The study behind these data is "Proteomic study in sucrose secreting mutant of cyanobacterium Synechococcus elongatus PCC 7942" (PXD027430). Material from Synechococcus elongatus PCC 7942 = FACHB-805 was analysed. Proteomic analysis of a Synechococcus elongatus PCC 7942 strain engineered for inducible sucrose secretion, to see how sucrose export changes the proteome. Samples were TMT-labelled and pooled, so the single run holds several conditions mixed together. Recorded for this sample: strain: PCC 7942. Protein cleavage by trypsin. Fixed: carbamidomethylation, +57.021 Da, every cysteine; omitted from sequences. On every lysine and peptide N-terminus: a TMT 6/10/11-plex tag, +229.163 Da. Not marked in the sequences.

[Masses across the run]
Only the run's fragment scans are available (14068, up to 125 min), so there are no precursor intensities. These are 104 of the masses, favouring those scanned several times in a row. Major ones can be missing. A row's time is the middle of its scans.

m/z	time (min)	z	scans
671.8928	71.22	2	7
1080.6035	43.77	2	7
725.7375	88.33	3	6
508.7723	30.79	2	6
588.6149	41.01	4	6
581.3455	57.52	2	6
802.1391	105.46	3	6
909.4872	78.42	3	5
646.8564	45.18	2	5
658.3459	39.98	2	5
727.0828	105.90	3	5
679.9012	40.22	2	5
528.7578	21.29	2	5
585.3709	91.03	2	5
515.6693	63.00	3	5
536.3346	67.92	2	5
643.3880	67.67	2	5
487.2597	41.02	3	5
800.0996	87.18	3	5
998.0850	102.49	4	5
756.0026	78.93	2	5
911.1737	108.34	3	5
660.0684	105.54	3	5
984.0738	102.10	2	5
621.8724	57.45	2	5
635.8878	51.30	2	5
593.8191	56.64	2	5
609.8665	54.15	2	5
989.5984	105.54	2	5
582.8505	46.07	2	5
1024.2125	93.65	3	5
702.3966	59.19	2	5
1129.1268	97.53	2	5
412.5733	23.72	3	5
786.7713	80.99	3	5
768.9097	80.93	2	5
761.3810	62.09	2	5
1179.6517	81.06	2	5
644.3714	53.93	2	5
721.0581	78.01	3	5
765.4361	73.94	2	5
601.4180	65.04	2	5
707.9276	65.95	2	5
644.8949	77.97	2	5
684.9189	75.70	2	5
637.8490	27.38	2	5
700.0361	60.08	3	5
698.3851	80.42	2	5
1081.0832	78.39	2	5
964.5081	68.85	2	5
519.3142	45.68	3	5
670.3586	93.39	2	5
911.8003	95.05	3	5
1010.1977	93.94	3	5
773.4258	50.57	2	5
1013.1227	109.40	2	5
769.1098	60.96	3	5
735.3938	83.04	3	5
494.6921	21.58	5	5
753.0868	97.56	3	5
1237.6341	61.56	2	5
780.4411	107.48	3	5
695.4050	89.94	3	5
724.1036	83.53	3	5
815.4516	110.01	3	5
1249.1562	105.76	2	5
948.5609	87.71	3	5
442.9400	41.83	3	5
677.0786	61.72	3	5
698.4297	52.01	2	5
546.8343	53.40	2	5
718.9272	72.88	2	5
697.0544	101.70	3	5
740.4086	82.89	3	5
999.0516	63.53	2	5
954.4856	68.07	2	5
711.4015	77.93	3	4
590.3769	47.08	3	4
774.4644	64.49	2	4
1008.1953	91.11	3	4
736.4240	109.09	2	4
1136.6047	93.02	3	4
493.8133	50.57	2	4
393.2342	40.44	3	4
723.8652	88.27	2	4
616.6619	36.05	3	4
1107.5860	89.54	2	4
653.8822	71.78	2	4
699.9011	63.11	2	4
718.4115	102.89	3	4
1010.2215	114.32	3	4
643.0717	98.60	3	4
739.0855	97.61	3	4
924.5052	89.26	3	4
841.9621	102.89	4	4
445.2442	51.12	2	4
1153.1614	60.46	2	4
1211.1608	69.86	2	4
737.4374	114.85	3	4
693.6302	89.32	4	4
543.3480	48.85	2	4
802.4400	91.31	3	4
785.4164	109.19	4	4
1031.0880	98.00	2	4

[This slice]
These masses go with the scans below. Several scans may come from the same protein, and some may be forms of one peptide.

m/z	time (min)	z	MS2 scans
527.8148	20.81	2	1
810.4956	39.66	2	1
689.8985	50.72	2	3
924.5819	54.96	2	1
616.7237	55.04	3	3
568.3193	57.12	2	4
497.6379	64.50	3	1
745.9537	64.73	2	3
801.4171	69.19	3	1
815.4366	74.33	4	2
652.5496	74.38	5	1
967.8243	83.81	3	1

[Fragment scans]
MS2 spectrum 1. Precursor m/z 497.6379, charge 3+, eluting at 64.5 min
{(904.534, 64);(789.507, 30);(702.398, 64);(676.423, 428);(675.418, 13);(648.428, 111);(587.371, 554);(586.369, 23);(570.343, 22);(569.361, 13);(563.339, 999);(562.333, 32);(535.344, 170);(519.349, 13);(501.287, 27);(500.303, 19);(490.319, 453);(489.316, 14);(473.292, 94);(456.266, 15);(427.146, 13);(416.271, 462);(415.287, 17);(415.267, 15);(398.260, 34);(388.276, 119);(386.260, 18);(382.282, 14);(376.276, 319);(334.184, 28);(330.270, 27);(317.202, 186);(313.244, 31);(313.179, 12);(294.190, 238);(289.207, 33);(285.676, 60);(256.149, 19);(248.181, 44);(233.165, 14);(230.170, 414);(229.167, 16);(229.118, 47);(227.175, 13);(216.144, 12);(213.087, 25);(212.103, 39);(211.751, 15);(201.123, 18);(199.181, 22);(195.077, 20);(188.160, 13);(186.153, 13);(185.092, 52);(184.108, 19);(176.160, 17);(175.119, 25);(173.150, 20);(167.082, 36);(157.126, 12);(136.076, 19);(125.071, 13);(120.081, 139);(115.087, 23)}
Putative peptide: SVFIIDPNK (prob. 99%)
From: 1-Cys peroxiredoxin (Synpcc7942_2449, Q31KE0)
Explained peaks: 120.081 -> imm(F), 184.108 -> internal PN-CO, 185.092 -> internal DP-CO, 199.181 -> internal II-CO, 201.123 -> internal ID-CO, 212.103 -> internal PN, 213.087 -> internal DP, 227.175 -> internal II, 229.118 -> internal ID, 230.170 -> cleaved tag, 285.676 -> y3-NH3++, 289.207 -> a1, 294.190 -> y3++, 317.202 -> b1, 376.276 -> y1, 388.276 -> a2, 398.260 -> b2-H2O, 416.271 -> b2, 473.292 -> y2-NH3, 490.319 -> y2, 535.344 -> a3, 563.339 -> b3, 569.361 -> y3-H2O, 570.343 -> y3-NH3, 587.371 -> y3, 648.428 -> a4, 676.423 -> b4, 702.398 -> y4, 789.507 -> b5, 904.534 -> b6

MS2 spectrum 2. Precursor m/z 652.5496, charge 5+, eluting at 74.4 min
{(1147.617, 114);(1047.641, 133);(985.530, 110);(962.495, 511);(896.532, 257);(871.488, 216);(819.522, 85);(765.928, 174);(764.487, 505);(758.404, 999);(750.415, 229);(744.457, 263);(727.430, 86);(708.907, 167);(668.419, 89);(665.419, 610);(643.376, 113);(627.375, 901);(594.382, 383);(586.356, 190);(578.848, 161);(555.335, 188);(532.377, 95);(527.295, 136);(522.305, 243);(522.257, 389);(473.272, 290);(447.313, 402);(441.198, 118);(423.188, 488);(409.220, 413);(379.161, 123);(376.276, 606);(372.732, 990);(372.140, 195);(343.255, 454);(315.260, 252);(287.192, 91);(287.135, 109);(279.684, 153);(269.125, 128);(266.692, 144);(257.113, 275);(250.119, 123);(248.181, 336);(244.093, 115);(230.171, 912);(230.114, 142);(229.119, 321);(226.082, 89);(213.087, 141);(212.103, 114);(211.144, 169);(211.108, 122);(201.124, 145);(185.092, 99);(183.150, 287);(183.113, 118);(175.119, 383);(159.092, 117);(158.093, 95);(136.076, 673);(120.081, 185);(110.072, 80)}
Putative peptide: GWIGDINETQGTQVNYPILADPDRK (prob. 99%)
From: 1-Cys peroxiredoxin (Synpcc7942_2449, Q31KE0)
Explained peaks: 136.076 -> imm(Y), 159.092 -> imm(W), 230.171 -> cleaved tag, 266.692 -> y2++, 269.125 -> internal TQG-H2O, 287.135 -> internal TQG, 287.192 -> b1, 372.732 -> y4++, 376.276 -> y1, 473.272 -> b2, 522.305 -> y7++, 532.377 -> y2, 578.848 -> y8++, 586.356 -> b3, 627.375 -> y9++, 643.376 -> b4, 708.907 -> y10++, 727.430 -> y4-NH3, 744.457 -> y4, 758.404 -> b5, 765.928 -> y11++, 871.488 -> b6, 985.530 -> b7
Probably mixed in: LPDLIDYAR (2+), giving 175.119 -> y1, 409.220 -> y3, 555.335 -> b3, 668.419 -> b4, 750.415 -> y6, 896.532 -> b6, 962.495 -> y8

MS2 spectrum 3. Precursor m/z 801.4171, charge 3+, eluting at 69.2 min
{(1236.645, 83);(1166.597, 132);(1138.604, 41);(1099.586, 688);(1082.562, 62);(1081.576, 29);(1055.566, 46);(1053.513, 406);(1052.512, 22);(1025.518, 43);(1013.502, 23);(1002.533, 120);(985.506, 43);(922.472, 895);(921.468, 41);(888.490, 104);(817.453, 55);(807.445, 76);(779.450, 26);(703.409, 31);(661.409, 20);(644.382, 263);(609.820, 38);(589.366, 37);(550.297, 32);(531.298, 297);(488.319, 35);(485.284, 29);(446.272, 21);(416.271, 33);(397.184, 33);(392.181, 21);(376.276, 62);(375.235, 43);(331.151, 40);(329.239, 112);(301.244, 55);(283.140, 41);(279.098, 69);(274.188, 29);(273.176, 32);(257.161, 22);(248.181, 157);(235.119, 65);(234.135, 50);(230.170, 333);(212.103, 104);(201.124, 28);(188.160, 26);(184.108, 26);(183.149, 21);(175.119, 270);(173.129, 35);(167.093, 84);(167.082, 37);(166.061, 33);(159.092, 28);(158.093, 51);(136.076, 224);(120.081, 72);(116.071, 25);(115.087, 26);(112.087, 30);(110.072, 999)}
Putative peptide: VSDLYDMIHPNANNTLTVR (prob. 99%)
From: 1-Cys peroxiredoxin (Synpcc7942_2449, Q31KE0)
Explained peaks: 110.072 -> imm(H), 112.087 -> imm(R-NH3), 136.076 -> imm(Y), 158.093 -> y1-NH3, 173.129 -> internal TV-CO, 175.119 -> y1, 184.108 -> internal PN-CO, 201.124 -> internal TV, 212.103 -> internal PN, 230.170 -> cleaved tag, 235.119 -> internal HP, 257.161 -> y2-NH3, 274.188 -> y2, 279.098 -> internal YD, 283.140 -> internal PNA, 301.244 -> a1, 329.239 -> b1, 375.235 -> y3, 392.181 -> internal DLY, 397.184 -> internal PNAN, 416.271 -> b2, 488.319 -> y4, 531.298 -> b3, 550.297 -> y10++, 589.366 -> y5, 609.820 -> y11-H2O++, 644.382 -> b4, 703.409 -> y6, 779.450 -> a5, 807.445 -> b5, 817.453 -> y7, 888.490 -> y8, 922.472 -> b6, 985.506 -> y9-NH3, 1002.533 -> y9, 1025.518 -> a7, 1053.513 -> b7, 1081.576 -> y10-H2O, 1082.562 -> y10-NH3, 1099.586 -> y10, 1138.604 -> a8, 1166.597 -> b8, 1236.645 -> y11

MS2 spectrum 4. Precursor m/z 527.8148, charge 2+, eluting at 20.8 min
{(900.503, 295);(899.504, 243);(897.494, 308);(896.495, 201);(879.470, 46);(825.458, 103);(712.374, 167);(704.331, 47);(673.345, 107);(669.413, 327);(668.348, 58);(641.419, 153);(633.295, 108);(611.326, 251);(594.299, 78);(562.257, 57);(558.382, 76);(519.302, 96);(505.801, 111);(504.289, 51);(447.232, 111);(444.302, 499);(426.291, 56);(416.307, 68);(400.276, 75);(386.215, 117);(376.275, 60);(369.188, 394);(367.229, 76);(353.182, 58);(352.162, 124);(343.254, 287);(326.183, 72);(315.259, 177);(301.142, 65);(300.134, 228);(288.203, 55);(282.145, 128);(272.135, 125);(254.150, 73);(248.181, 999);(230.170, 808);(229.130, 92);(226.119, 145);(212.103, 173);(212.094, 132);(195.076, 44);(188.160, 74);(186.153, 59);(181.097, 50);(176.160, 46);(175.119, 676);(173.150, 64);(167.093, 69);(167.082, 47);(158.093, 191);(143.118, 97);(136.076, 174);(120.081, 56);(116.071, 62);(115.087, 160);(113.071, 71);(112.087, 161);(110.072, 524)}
Putative peptide: LTPQPNR (prob. 85%)
From: 1-Cys peroxiredoxin (Synpcc7942_2449, Q31KE0)
Explained peaks: 112.087 -> imm(R-NH3), 158.093 -> y1-NH3, 175.119 -> y1, 230.170 -> cleaved tag, 272.135 -> y2-NH3, 315.259 -> a1, 343.254 -> b1, 369.188 -> y3-NH3, 386.215 -> y3, 416.307 -> a2, 426.291 -> b2-H2O, 444.302 -> b2, 519.302 -> precursor-NH3++, 594.299 -> y5-NH3, 611.326 -> y5, 641.419 -> a4, 669.413 -> b4, 712.374 -> y6

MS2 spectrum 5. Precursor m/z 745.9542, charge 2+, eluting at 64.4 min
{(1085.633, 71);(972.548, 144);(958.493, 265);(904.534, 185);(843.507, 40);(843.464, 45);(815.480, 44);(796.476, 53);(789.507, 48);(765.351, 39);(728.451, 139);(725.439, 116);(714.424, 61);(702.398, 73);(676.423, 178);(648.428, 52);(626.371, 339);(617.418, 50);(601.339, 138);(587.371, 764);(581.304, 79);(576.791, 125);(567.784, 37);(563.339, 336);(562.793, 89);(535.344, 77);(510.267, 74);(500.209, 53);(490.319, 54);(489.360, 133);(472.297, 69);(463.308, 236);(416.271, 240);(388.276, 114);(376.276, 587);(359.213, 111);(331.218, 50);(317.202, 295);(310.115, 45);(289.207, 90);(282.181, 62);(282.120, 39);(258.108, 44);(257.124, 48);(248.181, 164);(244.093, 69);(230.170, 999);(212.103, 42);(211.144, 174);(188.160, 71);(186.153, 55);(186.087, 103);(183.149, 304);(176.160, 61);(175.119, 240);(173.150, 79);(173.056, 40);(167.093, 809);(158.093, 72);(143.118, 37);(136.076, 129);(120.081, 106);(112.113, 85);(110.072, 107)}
Same neutral mass as scan 1, in a different charge state and at about the same time. Shared peaks include that scan's b3, b4, b5, b6, y1, y2, y3 and y4.
Putative peptide: SVFIIDPNK (prob. 99%)
From: 1-Cys peroxiredoxin (Synpcc7942_2449, Q31KE0)
Explained peaks: 120.081 -> imm(F), 230.170 -> cleaved tag, 289.207 -> a1, 317.202 -> b1, 376.276 -> y1, 388.276 -> a2, 416.271 -> b2, 490.319 -> y2, 535.344 -> a3, 563.339 -> b3, 587.371 -> y3, 648.428 -> a4, 676.423 -> b4, 702.398 -> y4, 789.507 -> b5, 815.480 -> y5, 904.534 -> b6

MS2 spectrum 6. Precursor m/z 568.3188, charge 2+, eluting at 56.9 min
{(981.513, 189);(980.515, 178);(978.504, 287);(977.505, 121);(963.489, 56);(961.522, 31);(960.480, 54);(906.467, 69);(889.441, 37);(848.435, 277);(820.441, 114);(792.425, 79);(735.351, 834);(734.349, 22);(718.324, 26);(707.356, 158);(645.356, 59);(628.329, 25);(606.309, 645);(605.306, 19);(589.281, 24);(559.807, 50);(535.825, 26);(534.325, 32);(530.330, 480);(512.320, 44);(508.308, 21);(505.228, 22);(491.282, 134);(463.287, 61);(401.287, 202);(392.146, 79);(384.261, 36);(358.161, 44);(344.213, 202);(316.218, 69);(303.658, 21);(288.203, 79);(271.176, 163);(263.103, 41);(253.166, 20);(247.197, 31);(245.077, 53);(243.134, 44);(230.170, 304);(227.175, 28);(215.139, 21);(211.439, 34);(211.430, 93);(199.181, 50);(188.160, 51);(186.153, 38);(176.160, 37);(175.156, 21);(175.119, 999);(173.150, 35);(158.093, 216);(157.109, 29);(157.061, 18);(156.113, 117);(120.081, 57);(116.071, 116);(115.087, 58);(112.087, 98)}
Putative peptide: NFDELLR (prob. 99%)
From: 1-Cys peroxiredoxin (Synpcc7942_2449, Q31KE0)
Explained peaks: 112.087 -> imm(R-NH3), 120.081 -> imm(F), 157.109 -> y1-H2O, 158.093 -> y1-NH3, 175.119 -> y1, 199.181 -> internal LL-CO, 215.139 -> internal EL-CO, 227.175 -> internal LL, 230.170 -> cleaved tag, 243.134 -> internal EL, 245.077 -> internal DE, 263.103 -> internal FD, 271.176 -> y2-NH3, 288.203 -> y2, 316.218 -> a1, 344.213 -> b1, 358.161 -> internal DEL, 384.261 -> y3-NH3, 392.146 -> internal FDE, 401.287 -> y3, 463.287 -> a2, 491.282 -> b2, 505.228 -> internal FDEL, 512.320 -> y4-H2O, 530.330 -> y4, 559.807 -> precursor-NH3++, 589.281 -> b3-NH3, 606.309 -> b3, 628.329 -> y5-NH3, 645.356 -> y5, 707.356 -> a4, 718.324 -> b4-NH3, 735.351 -> b4, 792.425 -> y6, 820.441 -> a5, 848.435 -> b5, 961.522 -> b6

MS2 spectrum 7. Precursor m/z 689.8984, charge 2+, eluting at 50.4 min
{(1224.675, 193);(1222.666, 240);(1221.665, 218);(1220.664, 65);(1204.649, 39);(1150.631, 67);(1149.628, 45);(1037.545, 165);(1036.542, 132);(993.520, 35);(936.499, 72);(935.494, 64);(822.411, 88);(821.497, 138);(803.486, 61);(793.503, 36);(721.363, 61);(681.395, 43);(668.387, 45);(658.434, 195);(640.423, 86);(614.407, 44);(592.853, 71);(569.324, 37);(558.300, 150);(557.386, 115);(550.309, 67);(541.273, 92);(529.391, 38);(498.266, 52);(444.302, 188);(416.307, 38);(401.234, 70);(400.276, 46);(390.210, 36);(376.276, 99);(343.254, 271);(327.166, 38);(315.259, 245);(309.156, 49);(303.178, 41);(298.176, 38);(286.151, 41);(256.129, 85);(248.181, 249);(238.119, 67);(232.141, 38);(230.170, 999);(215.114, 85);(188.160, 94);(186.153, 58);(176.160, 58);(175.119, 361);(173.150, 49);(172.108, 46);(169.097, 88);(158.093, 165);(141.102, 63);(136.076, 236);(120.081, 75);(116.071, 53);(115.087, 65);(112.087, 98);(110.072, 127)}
Putative peptide: LTLTYPASAGR (prob. 99%)
From: 1-Cys peroxiredoxin (Synpcc7942_2449, Q31KE0)
Explained peaks: 112.087 -> imm(R-NH3), 136.076 -> imm(Y), 141.102 -> internal PA-CO, 158.093 -> y1-NH3, 169.097 -> internal PA, 175.119 -> y1, 215.114 -> y2-NH3, 230.170 -> cleaved tag, 232.141 -> y2, 238.119 -> internal PAS-H2O, 256.129 -> internal PAS, 286.151 -> y3-NH3, 303.178 -> y3, 315.259 -> a1, 327.166 -> internal PASA, 343.254 -> b1, 390.210 -> y4, 416.307 -> a2, 444.302 -> b2, 529.391 -> a3, 541.273 -> y6-NH3, 557.386 -> b3, 558.300 -> y6, 640.423 -> b4-H2O, 658.434 -> b4, 721.363 -> y7, 793.503 -> a5, 803.486 -> b5-H2O, 821.497 -> b5, 822.411 -> y8, 935.494 -> y9, 936.499 -> y9 iso1, 1036.542 -> y10, 1037.545 -> y10 iso1

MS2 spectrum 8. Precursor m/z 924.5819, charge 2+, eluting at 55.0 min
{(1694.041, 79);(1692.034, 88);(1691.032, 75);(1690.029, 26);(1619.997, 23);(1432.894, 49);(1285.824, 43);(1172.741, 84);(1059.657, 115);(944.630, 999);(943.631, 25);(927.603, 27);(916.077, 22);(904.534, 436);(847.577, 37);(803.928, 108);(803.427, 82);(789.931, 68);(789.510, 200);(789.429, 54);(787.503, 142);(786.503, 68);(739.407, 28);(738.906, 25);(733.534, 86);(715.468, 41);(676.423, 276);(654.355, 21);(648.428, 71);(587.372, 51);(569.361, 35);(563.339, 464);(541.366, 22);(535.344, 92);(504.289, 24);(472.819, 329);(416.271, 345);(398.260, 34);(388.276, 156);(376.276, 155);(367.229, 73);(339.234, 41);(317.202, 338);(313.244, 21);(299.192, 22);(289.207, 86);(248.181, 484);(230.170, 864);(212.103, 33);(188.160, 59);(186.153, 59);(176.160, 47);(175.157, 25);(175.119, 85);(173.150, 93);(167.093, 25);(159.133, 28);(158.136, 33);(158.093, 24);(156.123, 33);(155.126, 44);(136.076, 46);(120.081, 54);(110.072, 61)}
Compared with scan 5, this peptide measures about 357.26 Da heavier. Recurring here: that scan's b1, b2, b3, b4, b5, b6 and y1. Moved by the same mass: scan 5's y2 to 847.577 (y3 here), y3 to 944.630 (y4 here), y4 to 1059.657 (y5 here), y5 to 1172.741 (y6 here).
Putative peptide: SVFIIDPNKK (prob. 99%)
From: 1-Cys peroxiredoxin (Synpcc7942_2449, Q31KE0)
Explained peaks: 120.081 -> imm(F), 212.103 -> internal PN, 230.170 -> cleaved tag, 289.207 -> a1, 317.202 -> b1, 376.276 -> y1, 388.276 -> a2, 398.260 -> b2-H2O, 416.271 -> b2, 535.344 -> a3, 563.339 -> b3, 569.361 -> internal PNK, 648.428 -> a4, 676.423 -> b4, 733.534 -> y2, 789.510 -> b5, 847.577 -> y3, 904.534 -> b6, 916.077 -> precursor-NH3++, 927.603 -> y4-NH3, 944.630 -> y4, 1059.657 -> y5, 1172.741 -> y6, 1285.824 -> y7, 1432.894 -> y8

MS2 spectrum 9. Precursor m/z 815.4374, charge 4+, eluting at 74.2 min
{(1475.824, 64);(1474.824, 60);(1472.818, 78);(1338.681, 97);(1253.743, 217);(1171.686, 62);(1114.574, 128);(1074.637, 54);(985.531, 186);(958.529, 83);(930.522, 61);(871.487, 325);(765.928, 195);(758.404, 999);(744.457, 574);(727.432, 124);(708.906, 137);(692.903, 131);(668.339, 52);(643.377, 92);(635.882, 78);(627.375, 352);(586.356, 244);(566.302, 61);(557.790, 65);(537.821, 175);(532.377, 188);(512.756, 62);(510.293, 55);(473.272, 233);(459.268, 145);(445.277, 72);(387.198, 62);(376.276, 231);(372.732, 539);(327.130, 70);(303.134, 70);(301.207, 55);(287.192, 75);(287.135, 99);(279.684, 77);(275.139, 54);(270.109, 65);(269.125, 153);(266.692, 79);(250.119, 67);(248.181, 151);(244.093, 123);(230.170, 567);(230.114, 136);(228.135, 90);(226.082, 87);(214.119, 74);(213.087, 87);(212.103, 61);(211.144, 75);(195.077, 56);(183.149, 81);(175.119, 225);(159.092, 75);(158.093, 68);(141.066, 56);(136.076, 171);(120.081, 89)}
Same neutral mass as scan 2, in a different charge state and at about the same time. The peaks in common include that scan's y1, y2, y2++, y4, y4++, y9++, y10++ and y11++.
Putative peptide: GWIGDINETQGTQVNYPILADPDRK (prob. 99%)
From: 1-Cys peroxiredoxin (Synpcc7942_2449, Q31KE0)
Explained peaks: 136.076 -> imm(Y), 159.092 -> imm(W), 183.149 -> internal PI-CO, 211.144 -> internal PI, 212.103 -> internal TQ-H2O, 213.087 -> internal DP, 214.119 -> internal VN, 226.082 -> internal NE-H2O, 228.135 -> internal IN, 230.114 -> internal TQ, 230.170 -> cleaved tag, 244.093 -> internal NE, 266.692 -> y2++, 269.125 -> internal TQG-H2O, 287.135 -> internal TQG, 287.192 -> b1, 372.732 -> y4++, 376.276 -> y1, 445.277 -> a2, 473.272 -> b2, 510.293 -> internal PILAD, 532.377 -> y2, 586.356 -> b3, 627.375 -> y9++, 643.377 -> b4, 708.906 -> y10++, 727.432 -> y4-NH3, 744.457 -> y4, 758.404 -> b5, 765.928 -> y11++, 871.487 -> b6, 930.522 -> y6, 958.529 -> y15++, 985.531 -> b7, 1114.574 -> b8, 1253.743 -> y9

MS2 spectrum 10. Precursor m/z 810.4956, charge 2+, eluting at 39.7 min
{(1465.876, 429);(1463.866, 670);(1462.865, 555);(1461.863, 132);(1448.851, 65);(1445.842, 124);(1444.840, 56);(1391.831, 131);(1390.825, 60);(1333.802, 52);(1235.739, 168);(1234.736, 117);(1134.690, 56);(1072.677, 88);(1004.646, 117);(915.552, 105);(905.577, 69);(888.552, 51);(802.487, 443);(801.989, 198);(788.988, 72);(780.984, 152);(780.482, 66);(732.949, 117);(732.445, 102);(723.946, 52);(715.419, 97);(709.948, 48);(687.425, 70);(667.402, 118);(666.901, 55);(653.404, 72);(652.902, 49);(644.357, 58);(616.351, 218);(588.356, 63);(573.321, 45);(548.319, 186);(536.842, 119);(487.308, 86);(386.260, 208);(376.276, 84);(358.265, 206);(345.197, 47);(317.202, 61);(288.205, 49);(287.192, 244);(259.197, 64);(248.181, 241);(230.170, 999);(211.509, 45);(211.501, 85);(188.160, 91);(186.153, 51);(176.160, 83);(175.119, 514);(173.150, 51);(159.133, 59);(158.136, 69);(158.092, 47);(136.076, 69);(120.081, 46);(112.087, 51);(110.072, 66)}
Putative peptide: GVTEVKPYLR (prob. 99%)
From: 1-Cys peroxiredoxin (Synpcc7942_2449, Q31KE0)
Explained peaks: 112.087 -> imm(R-NH3), 136.076 -> imm(Y), 158.092 -> y1-NH3, 175.119 -> y1, 230.170 -> cleaved tag, 259.197 -> a1, 287.192 -> b1, 288.205 -> y2, 358.265 -> a2, 386.260 -> b2, 487.308 -> b3, 536.842 -> b6++, 548.319 -> y4, 588.356 -> a4, 616.351 -> b4, 666.901 -> b8++, 667.402 -> y9++, 687.425 -> a5, 715.419 -> b5, 801.989 -> precursor-NH3++, 888.552 -> y5-NH3, 905.577 -> y5, 1004.646 -> y6, 1072.677 -> b6, 1234.736 -> y8, 1235.739 -> y8 iso1, 1333.802 -> y9

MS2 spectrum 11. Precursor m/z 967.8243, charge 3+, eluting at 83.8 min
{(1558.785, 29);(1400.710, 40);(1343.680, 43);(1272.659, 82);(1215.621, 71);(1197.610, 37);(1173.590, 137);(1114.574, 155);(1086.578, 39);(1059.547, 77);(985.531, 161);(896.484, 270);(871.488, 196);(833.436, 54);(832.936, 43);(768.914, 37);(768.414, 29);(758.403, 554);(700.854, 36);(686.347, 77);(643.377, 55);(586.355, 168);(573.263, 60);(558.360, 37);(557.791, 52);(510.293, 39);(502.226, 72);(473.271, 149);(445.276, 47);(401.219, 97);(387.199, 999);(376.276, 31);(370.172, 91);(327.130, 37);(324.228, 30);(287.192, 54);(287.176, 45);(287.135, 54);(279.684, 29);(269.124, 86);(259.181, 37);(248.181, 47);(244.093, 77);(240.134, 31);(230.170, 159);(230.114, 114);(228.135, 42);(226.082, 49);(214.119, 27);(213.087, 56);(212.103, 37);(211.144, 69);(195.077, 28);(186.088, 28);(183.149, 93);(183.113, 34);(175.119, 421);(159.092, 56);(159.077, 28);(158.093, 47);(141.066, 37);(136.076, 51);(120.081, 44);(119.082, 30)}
Compared with scan 2, the neutral mass is about 357.26 Da lighter. Shared peaks include that scan's b1, b2, b3, b4, b5, b6 and b7. Shifted by that mass: that scan's y2 to 175.119 (y1 here), y4 to 387.199 (y3 here).
Putative peptide: GWIGDINETQGTQVNYPILADPDR (prob. 99%)
From: 1-Cys peroxiredoxin (Synpcc7942_2449, Q31KE0)
Explained peaks: 136.076 -> imm(Y), 141.066 -> internal GT-H2O, 158.093 -> y1-NH3, 159.077 -> internal GT, 159.092 -> imm(W), 175.119 -> y1, 183.149 -> internal PI-CO, 186.088 -> internal QG, 211.144 -> internal PI, 212.103 -> internal TQ-H2O, 213.087 -> internal DP, 214.119 -> internal VN, 226.082 -> internal NE-H2O, 228.135 -> internal IN, 230.114 -> internal TQ, 230.170 -> cleaved tag, 244.093 -> internal NE, 287.135 -> y5++, 287.192 -> b1, 324.228 -> internal PIL, 370.172 -> y3-NH3, 387.199 -> y3, 445.276 -> a2, 473.271 -> b2, 502.226 -> y4, 510.293 -> internal PILAD, 558.360 -> a3, 573.263 -> y5, 586.355 -> b3, 643.377 -> b4, 686.347 -> y6, 758.403 -> b5, 871.488 -> b6, 896.484 -> y8, 985.531 -> b7, 1059.547 -> y9, 1086.578 -> a8, 1114.574 -> b8, 1173.590 -> y10, 1197.610 -> b9-H2O, 1215.621 -> b9, 1272.659 -> y11, 1343.680 -> b10, 1400.710 -> b11, 1558.785 -> y14

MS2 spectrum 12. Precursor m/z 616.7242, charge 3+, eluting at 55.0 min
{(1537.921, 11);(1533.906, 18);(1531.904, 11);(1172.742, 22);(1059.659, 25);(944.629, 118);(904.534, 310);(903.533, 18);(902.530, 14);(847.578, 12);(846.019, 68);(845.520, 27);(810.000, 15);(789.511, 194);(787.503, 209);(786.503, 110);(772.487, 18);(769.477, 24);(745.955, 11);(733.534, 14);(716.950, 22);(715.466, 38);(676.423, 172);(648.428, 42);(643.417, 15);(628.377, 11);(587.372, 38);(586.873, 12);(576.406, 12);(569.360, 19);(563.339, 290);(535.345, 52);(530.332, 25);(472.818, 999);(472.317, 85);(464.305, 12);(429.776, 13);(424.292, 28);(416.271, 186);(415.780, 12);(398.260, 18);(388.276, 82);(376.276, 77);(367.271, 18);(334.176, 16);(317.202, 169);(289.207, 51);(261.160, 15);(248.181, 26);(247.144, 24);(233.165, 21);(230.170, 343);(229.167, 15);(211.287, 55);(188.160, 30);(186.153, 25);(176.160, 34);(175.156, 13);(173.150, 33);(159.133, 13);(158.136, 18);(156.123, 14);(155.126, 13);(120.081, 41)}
The same neutral mass as scan 8, in a different charge state and at about the same time. The peaks in common include scan 8's b5, b6, y1, y2, y3, y4, y5 and y6.
Putative peptide: SVFIIDPNKK (prob. 99%)
From: 1-Cys peroxiredoxin (Synpcc7942_2449, Q31KE0)
Explained peaks: 120.081 -> imm(F), 230.170 -> cleaved tag, 233.165 -> internal FI-CO, 247.144 -> internal VF, 261.160 -> internal FI, 289.207 -> a1, 317.202 -> b1, 367.271 -> y2++, 376.276 -> y1, 388.276 -> a2, 398.260 -> b2-H2O, 415.780 -> y3-NH3++, 416.271 -> b2, 424.292 -> y3++, 464.305 -> y4-NH3++, 472.818 -> y4++, 530.332 -> y5++, 535.345 -> a3, 563.339 -> b3, 569.360 -> internal PNK, 586.873 -> y6++, 643.417 -> y7++, 648.428 -> a4, 676.423 -> b4, 716.950 -> y8++, 733.534 -> y2, 789.511 -> b5, 847.578 -> y3, 904.534 -> b6, 944.629 -> y4, 1059.659 -> y5, 1172.742 -> y6

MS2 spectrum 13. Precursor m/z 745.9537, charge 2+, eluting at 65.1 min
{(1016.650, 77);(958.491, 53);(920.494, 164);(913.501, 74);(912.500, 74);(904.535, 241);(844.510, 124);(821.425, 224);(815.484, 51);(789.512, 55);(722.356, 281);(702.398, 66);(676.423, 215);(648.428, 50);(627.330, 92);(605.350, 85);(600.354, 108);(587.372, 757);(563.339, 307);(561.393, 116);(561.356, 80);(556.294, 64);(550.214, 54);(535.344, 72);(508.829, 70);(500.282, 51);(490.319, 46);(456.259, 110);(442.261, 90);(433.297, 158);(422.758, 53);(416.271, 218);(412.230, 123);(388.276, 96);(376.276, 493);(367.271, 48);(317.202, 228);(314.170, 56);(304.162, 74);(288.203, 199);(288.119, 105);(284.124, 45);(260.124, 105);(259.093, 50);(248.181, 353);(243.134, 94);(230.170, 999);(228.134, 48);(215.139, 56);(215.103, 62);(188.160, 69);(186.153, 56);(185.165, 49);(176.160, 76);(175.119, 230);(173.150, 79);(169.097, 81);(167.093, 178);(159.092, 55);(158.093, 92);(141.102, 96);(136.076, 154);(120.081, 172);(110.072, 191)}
The same neutral mass as scan 1, at another charge. The peaks in common include scan 1's b3, b4, b5, b6, y1, y2, y3 and y4.
Putative peptide: SVFIIDPNK (prob. 99%)
From: 1-Cys peroxiredoxin (Synpcc7942_2449, Q31KE0)
Explained peaks: 120.081 -> imm(F), 230.170 -> cleaved tag, 317.202 -> b1, 376.276 -> y1, 388.276 -> a2, 416.271 -> b2, 490.319 -> y2, 535.344 -> a3, 563.339 -> b3, 587.372 -> y3, 648.428 -> a4, 676.423 -> b4, 702.398 -> y4, 789.512 -> b5, 815.484 -> y5, 904.535 -> b6

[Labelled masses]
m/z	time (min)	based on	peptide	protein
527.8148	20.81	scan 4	LTPQPNR	1-Cys peroxiredoxin (Q31KE0)
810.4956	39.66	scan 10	GVTEVKPYLR	1-Cys peroxiredoxin (Q31KE0)
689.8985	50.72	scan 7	LTLTYPASAGR	1-Cys peroxiredoxin (Q31KE0)
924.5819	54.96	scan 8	SVFIIDPNKK	1-Cys peroxiredoxin (Q31KE0)
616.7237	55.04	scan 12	SVFIIDPNKK	1-Cys peroxiredoxin (Q31KE0)
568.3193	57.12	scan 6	NFDELLR	1-Cys peroxiredoxin (Q31KE0)
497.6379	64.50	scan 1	SVFIIDPNK	1-Cys peroxiredoxin (Q31KE0)
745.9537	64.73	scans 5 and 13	SVFIIDPNK	1-Cys peroxiredoxin (Q31KE0)
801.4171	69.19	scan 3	VSDLYDMIHPNANNTLTVR	1-Cys peroxiredoxin (Q31KE0)
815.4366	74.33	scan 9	GWIGDINETQGTQVNYPILADPDRK	1-Cys peroxiredoxin (Q31KE0)
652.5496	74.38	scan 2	GWIGDINETQGTQVNYPILADPDRK	1-Cys peroxiredoxin (Q31KE0)
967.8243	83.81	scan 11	GWIGDINETQGTQVNYPILADPDR	1-Cys peroxiredoxin (Q31KE0)

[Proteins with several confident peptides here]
- Scans 1, 2, 3, 4, 5, 6, 7, 8, 9, 10, 11, 12 and 13: 9 peptides of 1-Cys peroxiredoxin (Synpcc7942_2449, Q31KE0). These scans cover residues 79-132, 135-152 and 195-211 of its 211 residues.